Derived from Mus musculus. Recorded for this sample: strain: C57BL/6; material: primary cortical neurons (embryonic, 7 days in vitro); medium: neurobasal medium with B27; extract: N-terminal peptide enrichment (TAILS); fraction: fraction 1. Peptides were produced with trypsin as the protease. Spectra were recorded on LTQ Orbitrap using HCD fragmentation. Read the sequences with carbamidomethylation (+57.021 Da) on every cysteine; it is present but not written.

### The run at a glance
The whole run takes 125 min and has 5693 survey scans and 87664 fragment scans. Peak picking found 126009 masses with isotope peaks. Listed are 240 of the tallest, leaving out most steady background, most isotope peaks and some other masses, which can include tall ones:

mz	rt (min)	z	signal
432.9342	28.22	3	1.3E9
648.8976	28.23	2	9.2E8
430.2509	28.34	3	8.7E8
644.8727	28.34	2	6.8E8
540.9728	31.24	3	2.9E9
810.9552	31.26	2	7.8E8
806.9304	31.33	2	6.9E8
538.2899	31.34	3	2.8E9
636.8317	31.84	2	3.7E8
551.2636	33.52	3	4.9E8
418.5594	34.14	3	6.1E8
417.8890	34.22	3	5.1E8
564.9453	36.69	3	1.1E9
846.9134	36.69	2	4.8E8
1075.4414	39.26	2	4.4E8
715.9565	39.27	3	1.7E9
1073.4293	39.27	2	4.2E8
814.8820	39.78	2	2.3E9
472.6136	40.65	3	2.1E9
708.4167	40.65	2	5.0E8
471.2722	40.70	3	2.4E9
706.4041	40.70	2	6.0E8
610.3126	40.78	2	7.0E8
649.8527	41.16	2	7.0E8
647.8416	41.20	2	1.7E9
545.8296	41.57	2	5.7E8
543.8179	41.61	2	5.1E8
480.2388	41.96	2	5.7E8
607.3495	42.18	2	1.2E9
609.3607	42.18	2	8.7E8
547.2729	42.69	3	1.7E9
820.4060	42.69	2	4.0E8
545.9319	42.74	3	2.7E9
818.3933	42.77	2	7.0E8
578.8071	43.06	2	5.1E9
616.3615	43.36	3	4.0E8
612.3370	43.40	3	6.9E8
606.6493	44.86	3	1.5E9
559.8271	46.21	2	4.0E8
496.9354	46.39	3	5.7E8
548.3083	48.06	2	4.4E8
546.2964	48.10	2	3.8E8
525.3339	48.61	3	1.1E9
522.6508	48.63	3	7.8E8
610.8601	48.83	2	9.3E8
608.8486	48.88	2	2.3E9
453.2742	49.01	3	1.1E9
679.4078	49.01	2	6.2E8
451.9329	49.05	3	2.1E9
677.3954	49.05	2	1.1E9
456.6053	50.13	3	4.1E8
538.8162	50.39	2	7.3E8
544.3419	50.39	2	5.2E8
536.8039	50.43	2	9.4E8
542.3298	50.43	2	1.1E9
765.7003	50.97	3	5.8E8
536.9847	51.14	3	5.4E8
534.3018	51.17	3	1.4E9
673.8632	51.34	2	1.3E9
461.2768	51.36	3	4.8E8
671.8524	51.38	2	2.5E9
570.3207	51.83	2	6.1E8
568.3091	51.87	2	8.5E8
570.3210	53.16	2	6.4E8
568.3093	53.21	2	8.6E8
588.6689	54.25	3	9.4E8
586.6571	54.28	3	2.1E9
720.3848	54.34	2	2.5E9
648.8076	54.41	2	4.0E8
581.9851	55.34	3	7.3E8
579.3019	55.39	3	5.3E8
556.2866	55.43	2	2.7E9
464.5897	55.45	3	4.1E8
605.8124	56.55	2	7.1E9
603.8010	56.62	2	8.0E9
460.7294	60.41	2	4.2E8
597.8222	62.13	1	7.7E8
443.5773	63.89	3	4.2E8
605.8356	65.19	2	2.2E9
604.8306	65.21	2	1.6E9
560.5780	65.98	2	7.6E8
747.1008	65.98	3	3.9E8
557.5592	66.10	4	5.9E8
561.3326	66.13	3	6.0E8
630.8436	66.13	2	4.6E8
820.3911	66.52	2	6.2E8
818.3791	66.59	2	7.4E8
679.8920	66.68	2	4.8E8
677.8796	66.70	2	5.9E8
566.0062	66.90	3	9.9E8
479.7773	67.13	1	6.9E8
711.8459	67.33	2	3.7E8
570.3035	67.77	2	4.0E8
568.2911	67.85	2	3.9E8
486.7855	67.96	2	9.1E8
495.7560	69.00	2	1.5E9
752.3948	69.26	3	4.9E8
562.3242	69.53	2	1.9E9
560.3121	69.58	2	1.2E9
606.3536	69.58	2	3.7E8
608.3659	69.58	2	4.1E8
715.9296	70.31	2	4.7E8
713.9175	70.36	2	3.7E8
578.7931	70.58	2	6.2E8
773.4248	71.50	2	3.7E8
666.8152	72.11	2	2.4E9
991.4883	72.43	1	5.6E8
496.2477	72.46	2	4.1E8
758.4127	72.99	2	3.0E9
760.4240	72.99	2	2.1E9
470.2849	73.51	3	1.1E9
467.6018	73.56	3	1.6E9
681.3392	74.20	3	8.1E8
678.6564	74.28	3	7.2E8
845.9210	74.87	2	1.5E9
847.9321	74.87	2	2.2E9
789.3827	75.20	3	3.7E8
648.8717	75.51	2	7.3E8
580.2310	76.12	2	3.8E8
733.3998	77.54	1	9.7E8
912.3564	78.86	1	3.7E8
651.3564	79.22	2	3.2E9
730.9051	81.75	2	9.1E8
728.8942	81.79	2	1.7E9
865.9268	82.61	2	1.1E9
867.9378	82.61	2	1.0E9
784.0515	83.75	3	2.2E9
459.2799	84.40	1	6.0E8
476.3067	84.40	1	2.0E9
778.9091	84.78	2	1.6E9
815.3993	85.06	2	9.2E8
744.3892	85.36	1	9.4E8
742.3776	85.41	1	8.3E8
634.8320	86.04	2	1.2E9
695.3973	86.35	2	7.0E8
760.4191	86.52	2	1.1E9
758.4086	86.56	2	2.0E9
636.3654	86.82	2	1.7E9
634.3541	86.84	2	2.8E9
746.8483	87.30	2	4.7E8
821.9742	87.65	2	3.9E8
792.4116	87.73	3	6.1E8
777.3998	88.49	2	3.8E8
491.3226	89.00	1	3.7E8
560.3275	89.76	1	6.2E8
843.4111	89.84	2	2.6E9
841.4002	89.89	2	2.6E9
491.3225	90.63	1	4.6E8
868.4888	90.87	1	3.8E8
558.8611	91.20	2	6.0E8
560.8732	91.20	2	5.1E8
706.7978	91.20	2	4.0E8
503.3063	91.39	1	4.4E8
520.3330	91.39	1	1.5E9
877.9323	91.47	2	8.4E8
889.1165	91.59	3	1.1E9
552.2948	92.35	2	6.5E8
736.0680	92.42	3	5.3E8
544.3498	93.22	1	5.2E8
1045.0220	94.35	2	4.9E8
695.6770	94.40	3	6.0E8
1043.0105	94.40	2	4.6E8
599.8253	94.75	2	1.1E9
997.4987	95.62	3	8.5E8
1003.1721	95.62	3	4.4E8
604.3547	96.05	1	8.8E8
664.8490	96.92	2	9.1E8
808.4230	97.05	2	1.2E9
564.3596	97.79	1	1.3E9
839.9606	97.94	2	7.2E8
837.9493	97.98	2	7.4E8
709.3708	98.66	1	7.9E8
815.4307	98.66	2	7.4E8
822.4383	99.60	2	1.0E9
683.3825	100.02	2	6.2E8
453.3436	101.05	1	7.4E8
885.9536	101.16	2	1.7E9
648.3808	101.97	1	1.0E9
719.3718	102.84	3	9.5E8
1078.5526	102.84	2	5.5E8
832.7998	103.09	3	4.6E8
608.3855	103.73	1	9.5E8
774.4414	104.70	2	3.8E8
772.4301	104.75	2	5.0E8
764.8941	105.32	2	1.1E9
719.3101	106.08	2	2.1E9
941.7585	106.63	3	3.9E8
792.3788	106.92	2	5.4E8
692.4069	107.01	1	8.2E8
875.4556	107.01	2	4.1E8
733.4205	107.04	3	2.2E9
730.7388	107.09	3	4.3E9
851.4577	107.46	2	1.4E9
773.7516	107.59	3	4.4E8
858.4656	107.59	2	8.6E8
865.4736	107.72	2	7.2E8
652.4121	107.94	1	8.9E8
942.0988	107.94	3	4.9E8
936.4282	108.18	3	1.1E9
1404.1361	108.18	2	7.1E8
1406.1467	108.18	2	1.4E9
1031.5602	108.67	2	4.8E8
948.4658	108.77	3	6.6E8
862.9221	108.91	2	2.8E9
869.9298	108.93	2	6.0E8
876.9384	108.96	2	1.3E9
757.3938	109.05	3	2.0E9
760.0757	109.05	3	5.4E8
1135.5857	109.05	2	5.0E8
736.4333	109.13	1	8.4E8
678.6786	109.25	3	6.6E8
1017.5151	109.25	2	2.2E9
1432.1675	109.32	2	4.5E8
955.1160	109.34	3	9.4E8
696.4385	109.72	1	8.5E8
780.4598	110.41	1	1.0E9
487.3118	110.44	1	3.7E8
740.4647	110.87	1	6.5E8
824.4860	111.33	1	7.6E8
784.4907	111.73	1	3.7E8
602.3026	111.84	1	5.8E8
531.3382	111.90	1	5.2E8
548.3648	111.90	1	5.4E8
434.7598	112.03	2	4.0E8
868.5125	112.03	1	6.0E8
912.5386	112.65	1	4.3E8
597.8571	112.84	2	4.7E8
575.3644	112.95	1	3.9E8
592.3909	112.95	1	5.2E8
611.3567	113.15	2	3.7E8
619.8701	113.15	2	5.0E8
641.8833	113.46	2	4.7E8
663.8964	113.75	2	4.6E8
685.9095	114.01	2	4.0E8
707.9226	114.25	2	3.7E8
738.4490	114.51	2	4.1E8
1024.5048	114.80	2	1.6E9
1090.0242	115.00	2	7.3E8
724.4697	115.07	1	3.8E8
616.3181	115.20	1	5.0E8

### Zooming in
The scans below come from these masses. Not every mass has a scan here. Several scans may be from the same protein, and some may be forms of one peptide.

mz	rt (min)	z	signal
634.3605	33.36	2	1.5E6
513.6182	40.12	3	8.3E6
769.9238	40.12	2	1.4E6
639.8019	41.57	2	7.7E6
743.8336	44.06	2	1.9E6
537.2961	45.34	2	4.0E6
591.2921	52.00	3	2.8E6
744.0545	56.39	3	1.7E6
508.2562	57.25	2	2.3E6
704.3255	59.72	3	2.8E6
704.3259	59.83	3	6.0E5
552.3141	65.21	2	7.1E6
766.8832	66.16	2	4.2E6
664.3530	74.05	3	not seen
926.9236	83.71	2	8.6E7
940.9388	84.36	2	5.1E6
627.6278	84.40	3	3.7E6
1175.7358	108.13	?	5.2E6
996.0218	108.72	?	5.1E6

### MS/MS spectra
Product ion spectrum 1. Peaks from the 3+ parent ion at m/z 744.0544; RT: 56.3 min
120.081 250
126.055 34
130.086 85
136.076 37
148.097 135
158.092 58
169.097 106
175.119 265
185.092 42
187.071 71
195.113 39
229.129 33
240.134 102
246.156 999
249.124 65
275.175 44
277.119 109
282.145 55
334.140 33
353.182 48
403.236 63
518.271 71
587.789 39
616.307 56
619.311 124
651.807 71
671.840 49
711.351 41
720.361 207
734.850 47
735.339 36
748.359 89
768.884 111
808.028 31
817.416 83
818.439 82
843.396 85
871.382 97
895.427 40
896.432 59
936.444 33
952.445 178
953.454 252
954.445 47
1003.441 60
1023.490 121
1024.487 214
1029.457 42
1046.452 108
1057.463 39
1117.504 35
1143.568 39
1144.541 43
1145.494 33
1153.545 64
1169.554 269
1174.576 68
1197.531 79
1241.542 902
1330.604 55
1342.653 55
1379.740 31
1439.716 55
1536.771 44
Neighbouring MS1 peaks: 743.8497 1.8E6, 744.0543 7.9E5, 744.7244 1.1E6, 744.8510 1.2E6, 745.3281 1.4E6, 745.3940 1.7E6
Interpretation: [Dimethyl]-VFQPPPPPPAPSGDGATEK[Dimethyl]ER (40%); else something else (60%)
Protein: Neurabin-2 (Ppp1r9b, Q6R891), if the peptide is right
Fragment matches: [(120.08, "imm F"), (158.09, "y1-NH3"), (175.12, "y1"), (275.18, "b2"), (353.18, "internal-PAPS"), (403.24, "b3"), (587.79, "y11(2+)"), (671.84, "y13(2+)"), (711.35, "y14-H2O(2+)"), (720.36, "y14(2+)"), (768.88, "y15(2+)"), (817.42, "y16(2+)"), (818.44, "y7"), (1174.58, "y11"), (1342.65, "y13"), (1439.72, "y14"), (1536.77, "y15")]

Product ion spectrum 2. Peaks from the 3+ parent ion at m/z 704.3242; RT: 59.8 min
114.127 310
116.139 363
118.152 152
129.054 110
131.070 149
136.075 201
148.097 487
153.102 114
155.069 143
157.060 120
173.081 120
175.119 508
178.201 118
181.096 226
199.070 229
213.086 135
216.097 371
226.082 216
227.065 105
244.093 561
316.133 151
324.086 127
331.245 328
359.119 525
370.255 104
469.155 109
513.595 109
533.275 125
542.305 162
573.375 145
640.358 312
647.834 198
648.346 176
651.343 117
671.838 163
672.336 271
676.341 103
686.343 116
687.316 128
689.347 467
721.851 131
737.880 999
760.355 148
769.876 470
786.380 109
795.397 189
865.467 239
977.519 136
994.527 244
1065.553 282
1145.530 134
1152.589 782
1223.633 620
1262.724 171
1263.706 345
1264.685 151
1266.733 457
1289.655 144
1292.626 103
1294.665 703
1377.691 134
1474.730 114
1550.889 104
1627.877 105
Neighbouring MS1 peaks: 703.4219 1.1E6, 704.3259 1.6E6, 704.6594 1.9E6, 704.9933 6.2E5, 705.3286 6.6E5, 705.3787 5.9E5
Interpretation: NEDVDPM[Oxidation]AASAEYELEK[Dimethyl]R (90%)
Protein: Neurabin-2 (Ppp1r9b, Q6R891)
Fragment matches: [(136.08, "imm Y"), (175.12, "y1"), (213.09, "internal-DP"), (216.10, "a2"), (226.08, "b2-H2O"), (227.07, "b2-NH3"), (244.09, "b2"), (316.13, "internal-PM[Oxidation]A"), (331.25, "y2"), (359.12, "b3"), (533.28, "y8(2+)"), (573.38, "y4"), (647.83, "y11(2+)"), (737.88, "y13-CH4SO(2+)"), (769.88, "y13(2+)"), (865.47, "y6"), (994.53, "y7"), (1065.55, "y8"), (1152.59, "y9"), (1223.63, "y10"), (1294.67, "y11"), (1377.69, "y12-CH4SO")]

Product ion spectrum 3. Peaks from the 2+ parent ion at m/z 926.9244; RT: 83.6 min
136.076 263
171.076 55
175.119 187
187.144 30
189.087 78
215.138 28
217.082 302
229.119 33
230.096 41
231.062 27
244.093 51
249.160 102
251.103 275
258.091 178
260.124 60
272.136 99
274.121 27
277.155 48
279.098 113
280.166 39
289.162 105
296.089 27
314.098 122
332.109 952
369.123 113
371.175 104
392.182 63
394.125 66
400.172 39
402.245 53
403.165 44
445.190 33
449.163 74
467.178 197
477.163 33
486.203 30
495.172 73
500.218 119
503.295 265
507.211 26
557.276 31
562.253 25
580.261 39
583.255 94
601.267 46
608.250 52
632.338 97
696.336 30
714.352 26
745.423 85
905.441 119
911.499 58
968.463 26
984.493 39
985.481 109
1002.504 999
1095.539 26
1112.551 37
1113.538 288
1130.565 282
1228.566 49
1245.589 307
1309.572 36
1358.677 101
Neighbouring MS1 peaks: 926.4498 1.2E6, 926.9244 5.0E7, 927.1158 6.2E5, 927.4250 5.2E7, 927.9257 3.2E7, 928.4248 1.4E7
Interpretation: TDDYLDQPCLETINR (99%)
Protein: Rab GDP dissociation inhibitor alpha (Gdi1, P50396)
Fragment matches: [(136.08, "imm Y"), (175.12, "y1"), (187.14, "internal-TI-CO"), (189.09, "a2"), (215.14, "internal-TI"), (217.08, "b2"), (229.12, "internal-LD"), (230.10, "internal-PC-CO"), (231.06, "internal-DD"), (244.09, "internal-DQ"), (249.16, "internal-YL-CO"), (251.10, "internal-DY-CO"), (258.09, "internal-PC"), (272.14, "y2-NH3"), (274.12, "internal-CL"), (277.16, "internal-YL"), (279.10, "internal-DY"), (289.16, "y2"), (314.10, "b3-H2O"), (332.11, "b3"), (371.18, "internal-PCL"), (392.18, "internal-DYL"), (394.13, "internal-DDY"), (402.25, "y3"), (403.17, "internal-CLE"), (467.18, "a4"), (477.16, "b4-H2O"), (495.17, "b4"), (500.22, "internal-PCLE"), (503.30, "y4"), (507.21, "internal-DDYL"), (557.28, "y9-NH3(2+)"), (601.27, "internal-PCLET"), (632.34, "y5"), (714.35, "internal-PCLETI"), (745.42, "y6"), (984.49, "y8-H2O"), (985.48, "y8-NH3"), (1002.50, "y8"), (1112.55, "y9-H2O"), (1113.54, "y9-NH3"), (1130.57, "y9"), (1228.57, "y10-NH3"), (1245.59, "y10"), (1358.68, "y11")]

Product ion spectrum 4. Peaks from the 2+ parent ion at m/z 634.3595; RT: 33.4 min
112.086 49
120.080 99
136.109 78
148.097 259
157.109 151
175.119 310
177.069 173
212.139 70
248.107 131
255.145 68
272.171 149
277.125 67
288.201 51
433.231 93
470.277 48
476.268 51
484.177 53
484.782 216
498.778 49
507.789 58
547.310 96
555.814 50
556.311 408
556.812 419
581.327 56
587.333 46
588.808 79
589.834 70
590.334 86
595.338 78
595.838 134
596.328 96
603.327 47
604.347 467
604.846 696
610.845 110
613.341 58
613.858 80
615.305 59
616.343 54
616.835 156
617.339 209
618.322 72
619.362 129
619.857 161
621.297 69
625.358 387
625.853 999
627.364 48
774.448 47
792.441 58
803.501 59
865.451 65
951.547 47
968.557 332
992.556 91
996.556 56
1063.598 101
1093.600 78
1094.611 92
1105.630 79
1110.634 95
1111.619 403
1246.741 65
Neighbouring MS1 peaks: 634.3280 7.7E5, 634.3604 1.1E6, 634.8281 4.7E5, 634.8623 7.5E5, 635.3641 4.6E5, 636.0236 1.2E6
Interpretation: no reliable match

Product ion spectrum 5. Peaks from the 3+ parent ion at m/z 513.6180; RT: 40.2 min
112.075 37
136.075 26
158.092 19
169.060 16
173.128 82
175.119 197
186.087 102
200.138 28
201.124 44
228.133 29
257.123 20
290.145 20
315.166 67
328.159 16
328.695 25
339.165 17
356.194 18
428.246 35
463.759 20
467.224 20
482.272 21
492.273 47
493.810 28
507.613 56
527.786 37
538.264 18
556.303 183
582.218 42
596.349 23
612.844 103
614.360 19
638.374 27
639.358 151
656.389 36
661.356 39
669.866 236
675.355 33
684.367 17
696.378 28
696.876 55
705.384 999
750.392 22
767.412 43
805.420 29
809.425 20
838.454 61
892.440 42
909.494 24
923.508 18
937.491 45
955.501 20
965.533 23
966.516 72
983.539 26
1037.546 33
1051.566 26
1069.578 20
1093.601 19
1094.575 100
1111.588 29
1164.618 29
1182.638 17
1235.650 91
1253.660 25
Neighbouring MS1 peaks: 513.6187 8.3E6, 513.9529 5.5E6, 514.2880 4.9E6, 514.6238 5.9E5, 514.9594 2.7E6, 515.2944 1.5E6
Interpretation: [Dimethyl]-TANLGAGAAQPLRDR (90%)
Protein: Apolipoprotein E (Apoe, P08226)
Fragment matches: [(158.09, "y1-NH3"), (173.13, "a2"), (175.12, "y1"), (186.09, "internal-AN"), (200.14, "internal-NL-CO"), (201.12, "b2"), (228.13, "internal-NL"), (257.12, "internal-GAGA"), (290.15, "y2"), (315.17, "b3"), (328.16, "internal-GAAQ"), (328.70, "y5(2+)"), (356.19, "internal-ANLG"), (428.25, "b4"), (463.76, "y8(2+)"), (482.27, "internal-PLRD"), (492.27, "y9(2+)"), (507.61, "precursor-H2O(3+)"), (527.79, "y10(2+)"), (556.30, "b6"), (612.84, "y12(2+)"), (638.37, "y5-H2O"), (639.36, "y5-NH3"), (656.39, "y5"), (661.36, "y13-NH3(2+)"), (669.87, "y13(2+)"), (684.37, "b8"), (696.38, "y14-H2O(2+)"), (696.88, "y14-NH3(2+)"), (705.38, "y14(2+)"), (767.41, "y6-NH3"), (838.45, "y7-NH3"), (909.49, "y8-NH3"), (965.53, "y9-H2O"), (966.52, "y9-NH3"), (983.54, "y9"), (1037.55, "y10-NH3"), (1093.60, "b12"), (1094.58, "y11-NH3"), (1111.59, "y11")]

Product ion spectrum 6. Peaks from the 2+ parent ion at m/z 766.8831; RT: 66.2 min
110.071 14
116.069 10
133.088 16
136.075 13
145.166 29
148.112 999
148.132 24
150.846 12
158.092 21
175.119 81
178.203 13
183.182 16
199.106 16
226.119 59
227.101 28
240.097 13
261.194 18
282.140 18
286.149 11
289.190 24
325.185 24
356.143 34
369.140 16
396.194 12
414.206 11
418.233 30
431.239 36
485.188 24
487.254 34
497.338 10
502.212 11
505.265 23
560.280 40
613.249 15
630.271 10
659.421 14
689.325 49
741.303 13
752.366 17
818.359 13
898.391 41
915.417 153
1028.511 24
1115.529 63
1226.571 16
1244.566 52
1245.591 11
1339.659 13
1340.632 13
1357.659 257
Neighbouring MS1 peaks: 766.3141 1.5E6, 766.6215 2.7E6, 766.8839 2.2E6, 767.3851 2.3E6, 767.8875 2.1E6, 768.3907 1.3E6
Interpretation: [Dimethyl]-FLESLPEEEQQR (90%)
Protein: Nucleolar transcription factor 1 (Ubtf, P25976)
Fragment matches: [(148.11, "a1"), (158.09, "y1-NH3"), (175.12, "y1"), (199.11, "internal-PE-CO"), (227.10, "internal-PE"), (261.19, "a2"), (286.15, "y2-NH3"), (289.19, "b2"), (356.14, "internal-PEE"), (414.21, "y3-NH3"), (418.23, "b3"), (431.24, "y3"), (485.19, "internal-PEEE"), (487.25, "b4-H2O"), (505.27, "b4"), (560.28, "y4"), (613.25, "internal-PEEEQ"), (689.33, "y5"), (741.30, "internal-PEEEQQ"), (818.36, "y6"), (898.39, "y7-NH3"), (915.42, "y7"), (1028.51, "y8"), (1115.53, "y9"), (1226.57, "y10-H2O"), (1244.57, "y10"), (1339.66, "y11-H2O"), (1340.63, "b11-H2O"), (1357.66, "y11")]

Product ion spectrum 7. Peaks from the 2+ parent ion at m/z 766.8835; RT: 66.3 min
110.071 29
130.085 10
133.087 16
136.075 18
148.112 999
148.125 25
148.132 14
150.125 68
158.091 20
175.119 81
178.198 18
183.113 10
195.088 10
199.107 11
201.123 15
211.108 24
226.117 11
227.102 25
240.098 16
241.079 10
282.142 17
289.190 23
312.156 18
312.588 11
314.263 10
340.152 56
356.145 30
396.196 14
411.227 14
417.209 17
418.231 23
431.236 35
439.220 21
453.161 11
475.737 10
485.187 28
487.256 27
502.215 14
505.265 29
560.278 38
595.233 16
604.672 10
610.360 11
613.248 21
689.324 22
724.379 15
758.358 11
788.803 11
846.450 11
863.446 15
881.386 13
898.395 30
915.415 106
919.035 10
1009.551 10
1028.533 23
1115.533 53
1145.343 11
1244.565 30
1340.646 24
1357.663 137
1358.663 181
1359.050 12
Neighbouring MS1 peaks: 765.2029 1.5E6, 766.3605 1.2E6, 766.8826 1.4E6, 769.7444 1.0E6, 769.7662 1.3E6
The same precursor as scan 6 and at about the same time. The peaks in common include scan 6's y1, y3, y4, y5, y7, y9, y10 and y11.
Interpretation: [Dimethyl]-FLESLPEEEQQR (90%)
Protein: Nucleolar transcription factor 1 (Ubtf, P25976)
Fragment matches: [(148.11, "a1"), (158.09, "y1-NH3"), (175.12, "y1"), (183.11, "internal-SL-H2O"), (199.11, "internal-PE-CO"), (201.12, "internal-SL"), (227.10, "internal-PE"), (289.19, "b2"), (356.15, "internal-PEE"), (418.23, "b3"), (431.24, "y3"), (485.19, "internal-PEEE"), (487.26, "b4-H2O"), (505.27, "b4"), (560.28, "y4"), (613.25, "internal-PEEEQ"), (689.32, "y5"), (758.36, "precursor-NH3(2+)"), (898.40, "y7-NH3"), (915.42, "y7"), (1115.53, "y9"), (1244.57, "y10"), (1340.65, "b11-H2O"), (1357.66, "y11"), (1358.66, "b11")]

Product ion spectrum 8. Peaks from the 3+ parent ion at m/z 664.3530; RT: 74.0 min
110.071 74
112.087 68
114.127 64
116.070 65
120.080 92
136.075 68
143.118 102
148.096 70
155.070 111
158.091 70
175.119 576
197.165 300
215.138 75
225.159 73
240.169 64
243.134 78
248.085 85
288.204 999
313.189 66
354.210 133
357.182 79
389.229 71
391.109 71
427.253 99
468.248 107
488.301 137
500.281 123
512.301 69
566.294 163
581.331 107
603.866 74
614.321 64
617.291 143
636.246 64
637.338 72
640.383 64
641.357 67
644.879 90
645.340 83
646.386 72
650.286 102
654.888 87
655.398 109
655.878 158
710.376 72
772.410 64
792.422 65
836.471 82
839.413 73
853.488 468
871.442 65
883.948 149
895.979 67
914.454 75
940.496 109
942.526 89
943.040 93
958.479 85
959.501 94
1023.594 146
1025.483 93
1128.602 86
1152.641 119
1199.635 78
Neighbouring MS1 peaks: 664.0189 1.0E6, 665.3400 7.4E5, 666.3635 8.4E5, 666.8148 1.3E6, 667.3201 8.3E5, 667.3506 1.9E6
Interpretation: unidentified

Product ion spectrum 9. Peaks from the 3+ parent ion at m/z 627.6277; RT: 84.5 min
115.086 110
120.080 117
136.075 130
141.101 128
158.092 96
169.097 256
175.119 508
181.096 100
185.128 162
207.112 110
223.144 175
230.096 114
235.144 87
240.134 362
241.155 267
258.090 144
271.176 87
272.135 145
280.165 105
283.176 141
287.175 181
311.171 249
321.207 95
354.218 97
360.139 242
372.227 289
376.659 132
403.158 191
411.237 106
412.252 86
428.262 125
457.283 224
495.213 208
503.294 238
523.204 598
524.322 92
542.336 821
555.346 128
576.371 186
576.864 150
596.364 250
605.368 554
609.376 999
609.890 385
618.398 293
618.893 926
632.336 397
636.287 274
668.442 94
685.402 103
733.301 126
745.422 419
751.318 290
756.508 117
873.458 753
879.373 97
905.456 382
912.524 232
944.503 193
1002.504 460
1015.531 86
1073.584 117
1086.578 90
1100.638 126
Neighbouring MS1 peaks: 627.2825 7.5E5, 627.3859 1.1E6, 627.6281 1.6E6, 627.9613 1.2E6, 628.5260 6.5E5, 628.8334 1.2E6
Interpretation: no reliable match

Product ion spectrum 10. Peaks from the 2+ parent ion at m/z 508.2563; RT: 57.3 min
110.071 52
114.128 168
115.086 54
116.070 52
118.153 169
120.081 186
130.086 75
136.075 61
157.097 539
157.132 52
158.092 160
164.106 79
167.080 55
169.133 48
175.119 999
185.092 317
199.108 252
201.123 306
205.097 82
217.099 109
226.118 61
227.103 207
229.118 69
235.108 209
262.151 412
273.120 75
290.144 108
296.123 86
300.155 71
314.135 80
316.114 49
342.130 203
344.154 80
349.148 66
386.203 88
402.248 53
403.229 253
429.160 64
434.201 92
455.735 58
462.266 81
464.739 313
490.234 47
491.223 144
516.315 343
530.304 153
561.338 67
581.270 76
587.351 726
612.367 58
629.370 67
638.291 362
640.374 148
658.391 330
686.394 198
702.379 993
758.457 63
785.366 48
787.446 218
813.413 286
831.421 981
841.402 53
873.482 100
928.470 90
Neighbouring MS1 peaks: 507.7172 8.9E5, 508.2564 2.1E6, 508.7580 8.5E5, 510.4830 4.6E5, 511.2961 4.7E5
Interpretation: SPEDALLDR (99%)
Protein: A-kinase anchor protein 9 (Akap9, Q70FJ1)
Fragment matches: [(157.10, "a2"), (158.09, "y1-NH3"), (167.08, "b2-H2O"), (175.12, "y1"), (185.09, "b2"), (199.11, "internal-PE-CO"), (227.10, "internal-PE"), (273.12, "y2-NH3"), (290.14, "y2"), (296.12, "b3-H2O"), (300.16, "internal-DAL"), (314.14, "b3"), (316.11, "internal-EDA"), (342.13, "internal-PED"), (386.20, "y3-NH3"), (403.23, "y3"), (429.16, "b4"), (455.74, "y8-H2O(2+)"), (464.74, "y8(2+)"), (516.32, "y4"), (587.35, "y5"), (702.38, "y6"), (813.41, "y7-H2O"), (831.42, "y7"), (841.40, "b8"), (928.47, "y8")]
Probable second peptide in the scan: DLTGVQNLR/2 at m/z 508.28, with b2 229.12, y3 402.25, y4 530.30, y5 629.37, y6 686.39, y7 787.45

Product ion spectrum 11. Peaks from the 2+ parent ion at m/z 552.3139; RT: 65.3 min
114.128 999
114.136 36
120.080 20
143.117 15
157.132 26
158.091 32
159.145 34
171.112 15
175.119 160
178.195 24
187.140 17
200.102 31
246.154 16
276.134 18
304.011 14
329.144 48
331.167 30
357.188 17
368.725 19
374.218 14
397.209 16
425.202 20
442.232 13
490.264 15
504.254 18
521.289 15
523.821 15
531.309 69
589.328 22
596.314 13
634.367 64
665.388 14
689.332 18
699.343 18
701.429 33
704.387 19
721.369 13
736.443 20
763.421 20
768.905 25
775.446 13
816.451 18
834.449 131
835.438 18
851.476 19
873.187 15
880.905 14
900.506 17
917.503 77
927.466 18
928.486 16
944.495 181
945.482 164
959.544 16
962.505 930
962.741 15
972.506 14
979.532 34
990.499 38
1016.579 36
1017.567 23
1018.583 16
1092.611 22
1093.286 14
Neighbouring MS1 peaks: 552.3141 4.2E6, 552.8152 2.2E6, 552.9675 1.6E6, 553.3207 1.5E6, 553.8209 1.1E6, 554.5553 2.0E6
Interpretation: [Dimethyl]-LQAEIFQAR (90%)
Protein: Apolipoprotein E (Apoe, P08226)
Fragment matches: [(114.13, "a1"), (120.08, "imm F"), (158.09, "y1-NH3"), (175.12, "y1"), (200.10, "internal-QA"), (246.15, "y2"), (276.13, "internal-FQ"), (329.14, "internal-QAE"), (357.19, "y3-NH3"), (374.22, "y3"), (442.23, "internal-QAEI"), (504.25, "y4-NH3"), (521.29, "y4"), (634.37, "y5"), (763.42, "y6"), (816.45, "y7-H2O"), (834.45, "y7"), (944.50, "y8-H2O"), (945.48, "y8-NH3"), (962.51, "y8")]

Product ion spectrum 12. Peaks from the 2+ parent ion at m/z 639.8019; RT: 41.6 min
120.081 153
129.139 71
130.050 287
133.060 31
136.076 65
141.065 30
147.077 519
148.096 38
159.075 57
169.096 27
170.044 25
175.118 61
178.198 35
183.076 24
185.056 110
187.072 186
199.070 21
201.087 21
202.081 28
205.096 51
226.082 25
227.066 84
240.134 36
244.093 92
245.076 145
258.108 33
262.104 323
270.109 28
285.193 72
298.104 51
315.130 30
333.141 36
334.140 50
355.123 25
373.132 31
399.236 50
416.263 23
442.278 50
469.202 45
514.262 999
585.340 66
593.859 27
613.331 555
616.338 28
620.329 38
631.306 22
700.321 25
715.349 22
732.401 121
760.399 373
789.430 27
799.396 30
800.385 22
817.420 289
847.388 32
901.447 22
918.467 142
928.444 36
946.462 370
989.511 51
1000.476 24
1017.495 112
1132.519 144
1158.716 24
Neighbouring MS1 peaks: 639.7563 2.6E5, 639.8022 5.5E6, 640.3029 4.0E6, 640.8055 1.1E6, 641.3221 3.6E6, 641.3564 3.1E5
Interpretation: K[Dimethyl]QNDVFGEADQ (85%); else something else (15%)
Protein: Rab GDP dissociation inhibitor alpha (Gdi1, P50396)
Fragment matches: [(120.08, "imm F"), (129.14, "a1"), (130.05, "y1-NH3"), (147.08, "y1"), (159.08, "internal-GE-CO"), (183.08, "internal-EA-H2O"), (187.07, "internal-GE"), (201.09, "internal-EA"), (205.10, "internal-FG"), (244.09, "y2-H2O"), (245.08, "y2-NH3"), (258.11, "internal-GEA"), (262.10, "y2"), (285.19, "b2"), (315.13, "y3-H2O"), (333.14, "y3"), (334.14, "internal-FGE"), (399.24, "b3"), (514.26, "b4"), (585.34, "a5"), (613.33, "b5"), (732.40, "a6"), (760.40, "b6"), (789.43, "a7"), (817.42, "b7"), (918.47, "a8"), (928.44, "b8-H2O"), (946.46, "b8"), (989.51, "a9"), (1000.48, "b9-NH3"), (1017.50, "b9"), (1132.52, "b10")]

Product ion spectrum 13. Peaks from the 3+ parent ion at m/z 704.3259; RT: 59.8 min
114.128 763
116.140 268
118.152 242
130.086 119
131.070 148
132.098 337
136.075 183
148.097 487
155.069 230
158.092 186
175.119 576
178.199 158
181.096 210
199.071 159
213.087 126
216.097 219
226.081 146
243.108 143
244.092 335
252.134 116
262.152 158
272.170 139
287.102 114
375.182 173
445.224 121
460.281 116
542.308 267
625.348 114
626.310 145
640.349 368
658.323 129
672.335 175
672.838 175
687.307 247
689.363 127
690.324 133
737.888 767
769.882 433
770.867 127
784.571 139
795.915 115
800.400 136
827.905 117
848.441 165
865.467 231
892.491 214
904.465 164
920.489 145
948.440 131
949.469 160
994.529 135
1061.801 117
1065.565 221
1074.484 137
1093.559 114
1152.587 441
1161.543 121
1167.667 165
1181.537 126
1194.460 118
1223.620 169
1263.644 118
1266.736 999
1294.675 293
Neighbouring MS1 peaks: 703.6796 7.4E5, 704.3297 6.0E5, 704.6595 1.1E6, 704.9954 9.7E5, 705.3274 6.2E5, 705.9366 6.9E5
The same precursor as scan 2 and at about the same time. A modification may sit on another residue here, which would move the fragments between the two sites. Recurring here: scan 2's y1, y6, y7, y8, y9, y10, y11 and y13(2+).
Interpretation: NEDVDPM[Oxidation]AASAEYELE[Methyl]K[Methyl]R (75%); else NEDVDPM[Oxidation]AASAEYE[Methyl]LEK[Methyl]R (10%); else something else (15%)
Protein: Neurabin-2 (Ppp1r9b, Q6R891)
Fragment matches for the first candidate: [(136.08, "imm Y"), (158.09, "y1-NH3"), (175.12, "y1"), (216.10, "a2"), (226.08, "b2-H2O"), (244.09, "b2"), (460.28, "y3"), (769.88, "y13(2+)"), (848.44, "y6-NH3"), (865.47, "y6"), (994.53, "y7"), (1065.57, "y8"), (1152.59, "y9"), (1223.62, "y10"), (1294.68, "y11")]

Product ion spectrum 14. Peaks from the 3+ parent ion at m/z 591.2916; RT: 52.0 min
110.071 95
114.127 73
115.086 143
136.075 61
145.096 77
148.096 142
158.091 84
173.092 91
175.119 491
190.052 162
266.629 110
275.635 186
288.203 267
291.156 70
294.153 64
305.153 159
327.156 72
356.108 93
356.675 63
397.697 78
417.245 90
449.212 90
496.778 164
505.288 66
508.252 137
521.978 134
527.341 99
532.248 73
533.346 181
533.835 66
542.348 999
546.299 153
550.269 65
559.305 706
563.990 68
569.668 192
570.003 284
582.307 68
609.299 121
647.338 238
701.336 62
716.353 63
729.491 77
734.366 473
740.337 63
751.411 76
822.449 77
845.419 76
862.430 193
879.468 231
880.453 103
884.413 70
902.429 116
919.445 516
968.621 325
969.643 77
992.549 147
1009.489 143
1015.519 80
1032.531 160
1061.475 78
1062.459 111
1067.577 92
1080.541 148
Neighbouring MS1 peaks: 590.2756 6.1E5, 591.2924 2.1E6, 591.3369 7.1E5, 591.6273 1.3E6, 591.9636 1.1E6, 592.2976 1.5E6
Interpretation: [Dimethyl]-NEVHTMLGQSTEEIR (90%)
Protein: Apolipoprotein E (Apoe, P08226)
Fragment matches: [(110.07, "imm H"), (115.09, "a1"), (158.09, "y1-NH3"), (175.12, "y1"), (288.20, "y2"), (305.15, "b5(2+)"), (417.25, "y3"), (508.25, "b4"), (609.30, "b5"), (647.34, "y5"), (701.34, "y12(2+)"), (716.35, "y6-H2O"), (734.37, "y6"), (740.34, "b6"), (862.43, "y7"), (902.43, "y8-NH3"), (919.45, "y8"), (1032.53, "y9")]

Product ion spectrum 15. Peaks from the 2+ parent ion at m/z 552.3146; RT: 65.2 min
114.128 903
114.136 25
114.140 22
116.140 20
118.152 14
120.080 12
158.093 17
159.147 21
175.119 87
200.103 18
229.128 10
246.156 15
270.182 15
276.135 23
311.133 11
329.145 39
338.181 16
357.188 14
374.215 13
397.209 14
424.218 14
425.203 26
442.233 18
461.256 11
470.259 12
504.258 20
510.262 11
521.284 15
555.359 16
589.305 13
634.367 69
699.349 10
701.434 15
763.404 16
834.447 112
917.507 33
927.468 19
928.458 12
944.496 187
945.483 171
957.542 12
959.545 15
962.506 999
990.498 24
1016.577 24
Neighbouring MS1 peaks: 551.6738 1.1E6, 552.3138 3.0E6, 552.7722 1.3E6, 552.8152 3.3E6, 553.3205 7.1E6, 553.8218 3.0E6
The same precursor as scan 11 and at about the same time. The peaks in common include scan 11's y1, y2, y3, y4, y5, y6, y7 and y8.
Interpretation: [Dimethyl]-LQAEIFQAR (90%)
Protein: Apolipoprotein E (Apoe, P08226)
Fragment matches: [(114.13, "a1"), (120.08, "imm F"), (158.09, "y1-NH3"), (175.12, "y1"), (200.10, "internal-QA"), (229.13, "y2-NH3"), (246.16, "y2"), (270.18, "b2"), (276.14, "internal-FQ"), (311.13, "internal-QAE-H2O"), (329.15, "internal-QAE"), (357.19, "y3-NH3"), (374.22, "y3"), (442.23, "internal-QAEI"), (470.26, "b4"), (504.26, "y4-NH3"), (521.28, "y4"), (634.37, "y5"), (763.40, "y6"), (834.45, "y7"), (944.50, "y8-H2O"), (945.48, "y8-NH3"), (962.51, "y8")]

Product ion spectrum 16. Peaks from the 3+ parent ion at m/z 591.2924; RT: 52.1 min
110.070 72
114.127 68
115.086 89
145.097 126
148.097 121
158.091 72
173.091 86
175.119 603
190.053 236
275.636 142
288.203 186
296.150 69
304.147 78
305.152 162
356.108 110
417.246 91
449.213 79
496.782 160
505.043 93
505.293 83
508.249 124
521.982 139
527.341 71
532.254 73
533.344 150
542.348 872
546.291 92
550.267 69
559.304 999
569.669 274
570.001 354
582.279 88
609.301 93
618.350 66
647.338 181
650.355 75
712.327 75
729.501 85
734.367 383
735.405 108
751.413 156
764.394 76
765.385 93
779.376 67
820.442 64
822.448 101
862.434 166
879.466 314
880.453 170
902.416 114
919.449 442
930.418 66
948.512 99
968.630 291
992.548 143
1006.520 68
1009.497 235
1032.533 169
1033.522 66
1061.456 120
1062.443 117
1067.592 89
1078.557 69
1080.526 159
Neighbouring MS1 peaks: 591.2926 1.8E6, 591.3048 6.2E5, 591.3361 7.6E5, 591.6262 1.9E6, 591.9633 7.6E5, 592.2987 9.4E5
The same precursor as scan 14 and at about the same time. The peaks in common include scan 14's y1, y2, y3, y5, y6, y7, y8 and y9.
Interpretation: [Dimethyl]-NEVHTMLGQSTEEIR (90%)
Protein: Apolipoprotein E (Apoe, P08226)
Fragment matches: [(110.07, "imm H"), (115.09, "a1"), (158.09, "y1-NH3"), (175.12, "y1"), (288.20, "y2"), (296.15, "b5-H2O(2+)"), (305.15, "b5(2+)"), (417.25, "y3"), (508.25, "b4"), (546.29, "y4"), (582.28, "y10(2+)"), (609.30, "b5"), (647.34, "y5"), (734.37, "y6"), (862.43, "y7"), (902.42, "y8-NH3"), (919.45, "y8"), (1032.53, "y9")]

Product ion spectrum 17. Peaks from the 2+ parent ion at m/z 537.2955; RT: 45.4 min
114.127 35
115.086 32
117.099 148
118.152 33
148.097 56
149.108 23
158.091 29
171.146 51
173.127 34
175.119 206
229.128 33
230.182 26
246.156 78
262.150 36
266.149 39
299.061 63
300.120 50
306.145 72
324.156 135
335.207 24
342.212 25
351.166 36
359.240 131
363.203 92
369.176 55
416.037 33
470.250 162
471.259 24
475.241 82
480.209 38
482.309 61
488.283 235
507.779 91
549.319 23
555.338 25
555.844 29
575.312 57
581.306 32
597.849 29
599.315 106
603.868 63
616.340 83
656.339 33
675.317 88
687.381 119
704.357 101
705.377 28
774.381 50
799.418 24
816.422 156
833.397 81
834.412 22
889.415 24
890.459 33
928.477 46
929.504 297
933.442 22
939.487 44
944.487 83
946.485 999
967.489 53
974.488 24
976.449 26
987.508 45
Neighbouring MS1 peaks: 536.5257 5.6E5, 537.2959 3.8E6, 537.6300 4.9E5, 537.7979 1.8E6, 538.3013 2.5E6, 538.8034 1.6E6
Interpretation: [Dimethyl]-VLEESELAR (90%)
Protein: Neurabin-2 (Ppp1r9b, Q6R891)
Fragment matches: [(158.09, "y1-NH3"), (175.12, "y1"), (229.13, "y2-NH3"), (246.16, "y2"), (342.21, "y3-NH3"), (359.24, "y3"), (471.26, "y4-NH3"), (488.28, "y4"), (575.31, "y5"), (704.36, "y6"), (833.40, "y7"), (928.48, "y8-H2O"), (946.49, "y8")]

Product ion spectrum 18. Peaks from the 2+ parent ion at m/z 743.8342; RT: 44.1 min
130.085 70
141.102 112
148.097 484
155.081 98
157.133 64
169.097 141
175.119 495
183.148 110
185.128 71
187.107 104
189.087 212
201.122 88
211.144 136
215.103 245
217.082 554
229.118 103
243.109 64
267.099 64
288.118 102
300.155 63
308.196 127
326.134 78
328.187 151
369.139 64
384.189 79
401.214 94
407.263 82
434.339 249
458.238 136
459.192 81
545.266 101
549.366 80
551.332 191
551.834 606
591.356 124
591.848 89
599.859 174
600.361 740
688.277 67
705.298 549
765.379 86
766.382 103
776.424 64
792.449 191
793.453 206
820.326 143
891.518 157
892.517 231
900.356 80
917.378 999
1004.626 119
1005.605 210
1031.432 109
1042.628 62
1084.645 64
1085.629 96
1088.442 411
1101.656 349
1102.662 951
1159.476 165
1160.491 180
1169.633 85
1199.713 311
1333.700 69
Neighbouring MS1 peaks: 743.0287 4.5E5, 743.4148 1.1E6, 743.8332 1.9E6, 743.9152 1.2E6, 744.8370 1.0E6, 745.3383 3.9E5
Interpretation: VDLAGNPDCSGPER (99%)
Protein: A-kinase anchor protein 9 (Akap9, Q70FJ1)
Fragment matches: [(175.12, "y1"), (187.11, "a2"), (215.10, "b2"), (243.11, "internal-AGN"), (300.16, "internal-DLA"), (328.19, "b3"), (384.19, "y3-NH3"), (401.21, "y3"), (458.24, "y4"), (459.19, "y8(2+)"), (545.27, "y5"), (688.28, "y6-NH3"), (705.30, "y6"), (820.33, "y7"), (900.36, "y8-NH3"), (917.38, "y8"), (1088.44, "y10"), (1159.48, "y11")]

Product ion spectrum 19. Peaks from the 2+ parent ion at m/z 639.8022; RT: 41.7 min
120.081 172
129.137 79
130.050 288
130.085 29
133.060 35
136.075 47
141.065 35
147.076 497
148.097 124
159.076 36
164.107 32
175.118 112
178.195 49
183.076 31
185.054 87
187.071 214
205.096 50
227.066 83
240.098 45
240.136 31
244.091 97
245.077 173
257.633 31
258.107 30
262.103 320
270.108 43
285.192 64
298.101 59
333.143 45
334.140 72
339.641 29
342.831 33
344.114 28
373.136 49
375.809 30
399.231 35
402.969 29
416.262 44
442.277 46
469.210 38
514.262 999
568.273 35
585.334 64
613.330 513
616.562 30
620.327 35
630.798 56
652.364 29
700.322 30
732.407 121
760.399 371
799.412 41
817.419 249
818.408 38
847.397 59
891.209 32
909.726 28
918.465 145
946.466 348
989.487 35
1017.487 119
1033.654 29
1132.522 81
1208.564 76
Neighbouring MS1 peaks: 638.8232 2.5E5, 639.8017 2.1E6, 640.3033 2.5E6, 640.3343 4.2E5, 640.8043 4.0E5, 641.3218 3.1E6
Same precursor as scan 12 and at about the same time. Recurring here: that scan's b5, b6, b7, b8, b10, y1, y2 and y3.
Interpretation: K[Dimethyl]QNDVFGEADQ (85%); else something else (15%)
Protein: Rab GDP dissociation inhibitor alpha (Gdi1, P50396)
Fragment matches: [(120.08, "imm F"), (129.14, "a1"), (130.05, "y1-NH3"), (147.08, "y1"), (159.08, "internal-GE-CO"), (187.07, "internal-GE"), (205.10, "internal-FG"), (240.10, "internal-GEA-H2O"), (244.09, "y2-H2O"), (245.08, "y2-NH3"), (258.11, "internal-GEA"), (262.10, "y2"), (285.19, "b2"), (333.14, "y3"), (334.14, "internal-FGE"), (373.14, "internal-GEAD"), (399.23, "b3"), (514.26, "b4"), (585.33, "a5"), (613.33, "b5"), (630.80, "precursor-H2O(2+)"), (732.41, "a6"), (760.40, "b6"), (799.41, "b7-H2O"), (817.42, "b7"), (918.47, "a8"), (946.47, "b8"), (1132.52, "b10")]

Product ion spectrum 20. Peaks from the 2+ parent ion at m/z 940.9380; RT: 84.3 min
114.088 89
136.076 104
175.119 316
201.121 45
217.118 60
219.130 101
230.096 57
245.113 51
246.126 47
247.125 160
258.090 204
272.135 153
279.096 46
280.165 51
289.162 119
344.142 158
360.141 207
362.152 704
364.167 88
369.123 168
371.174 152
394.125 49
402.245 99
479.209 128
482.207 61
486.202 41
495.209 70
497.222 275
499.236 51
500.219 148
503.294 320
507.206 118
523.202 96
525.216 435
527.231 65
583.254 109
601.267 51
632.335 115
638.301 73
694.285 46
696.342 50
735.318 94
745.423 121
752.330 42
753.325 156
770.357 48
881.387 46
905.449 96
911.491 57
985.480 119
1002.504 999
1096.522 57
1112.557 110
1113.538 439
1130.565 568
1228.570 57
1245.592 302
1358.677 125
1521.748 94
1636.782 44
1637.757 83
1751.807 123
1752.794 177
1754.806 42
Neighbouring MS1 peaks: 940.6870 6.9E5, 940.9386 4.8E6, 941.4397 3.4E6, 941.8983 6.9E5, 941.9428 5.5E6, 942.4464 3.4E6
Compared with scan 3, the neutral mass is about 28.03 Da heavier. Shared peaks include that scan's y3, y4, y5, y6, y8, y9, y10 and y11. Moved by the same mass: scan 3's b2 to 245.11, b3 to 360.14, b4 to 523.20.
Interpretation: [Dimethyl]-TDDYLDQPCLETINR (90%)
Protein: Rab GDP dissociation inhibitor alpha (Gdi1, P50396)
Fragment matches: [(136.08, "imm Y"), (175.12, "y1"), (217.12, "a2"), (230.10, "internal-PC-CO"), (245.11, "b2"), (258.09, "internal-PC"), (272.14, "y2-NH3"), (279.10, "internal-DY"), (289.16, "y2"), (360.14, "b3"), (371.17, "internal-PCL"), (394.13, "internal-DDY"), (402.25, "y3"), (495.21, "a4"), (499.24, "internal-QPCL"), (500.22, "internal-PCLE"), (503.29, "y4"), (507.21, "internal-DDYL"), (523.20, "b4"), (601.27, "internal-PCLET"), (632.34, "y5"), (745.42, "y6"), (905.45, "y7"), (985.48, "y8-NH3"), (1002.50, "y8"), (1112.56, "y9-H2O"), (1113.54, "y9-NH3"), (1130.57, "y9"), (1228.57, "y10-NH3"), (1245.59, "y10"), (1358.68, "y11"), (1521.75, "y12"), (1636.78, "y13"), (1751.81, "y14")]

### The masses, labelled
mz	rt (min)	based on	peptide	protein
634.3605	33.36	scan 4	unassigned	-
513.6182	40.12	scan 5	[Dimethyl]-TANLGAGAAQPLRDR	Apoe
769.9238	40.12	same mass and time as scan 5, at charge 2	[Dimethyl]-TANLGAGAAQPLRDR	Apoe
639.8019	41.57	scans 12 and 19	K[Dimethyl]QNDVFGEADQ	Gdi1
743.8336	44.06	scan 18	VDLAGNPDCSGPER	Akap9
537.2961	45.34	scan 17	[Dimethyl]-VLEESELAR	Ppp1r9b
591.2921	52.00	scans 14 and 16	[Dimethyl]-NEVHTMLGQSTEEIR	Apoe
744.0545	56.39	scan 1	[Dimethyl]-VFQPPPPPPAPSGDGATEK[Dimethyl]ER (only a guess)	Ppp1r9b, if the peptide is right
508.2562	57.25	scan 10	SPEDALLDR	Akap9
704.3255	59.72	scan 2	NEDVDPM[Oxidation]AASAEYELEK[Dimethyl]R	Ppp1r9b
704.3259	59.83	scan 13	NEDVDPM[Oxidation]AASAEYELE[Methyl]K[Methyl]R (site uncertain)	Ppp1r9b
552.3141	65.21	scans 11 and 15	[Dimethyl]-LQAEIFQAR	Apoe
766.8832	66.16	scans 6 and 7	[Dimethyl]-FLESLPEEEQQR	Ubtf
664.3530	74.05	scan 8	unassigned	-
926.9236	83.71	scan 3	TDDYLDQPCLETINR	Gdi1
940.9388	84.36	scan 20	[Dimethyl]-TDDYLDQPCLETINR	Gdi1
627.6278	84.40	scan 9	unassigned	-
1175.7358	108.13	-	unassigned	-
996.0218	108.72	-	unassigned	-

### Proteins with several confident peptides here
- Scans 2, 13 and 17: 2 peptides of Neurabin-2 (Ppp1r9b, Q6R891). These scans cover residues 471-488 and 782-790 of its 817 residues. Scan 1 may belong here too.
- Scans 3, 12, 19 and 20: 2 peptides of Rab GDP dissociation inhibitor alpha (Gdi1, P50396). These scans cover residues 194-208 and 437-447 of its 447 residues.
- Scans 5, 11, 14, 15 and 16: 3 peptides of Apolipoprotein E (Apoe, P08226). These scans cover residues 130-144, 202-216 and 262-270 of its 311 residues.
- Scans 10 and 18: 2 peptides of A-kinase anchor protein 9 (Akap9, Q70FJ1). These scans cover residues 66-79 and 1668-1676 of its 3797 residues.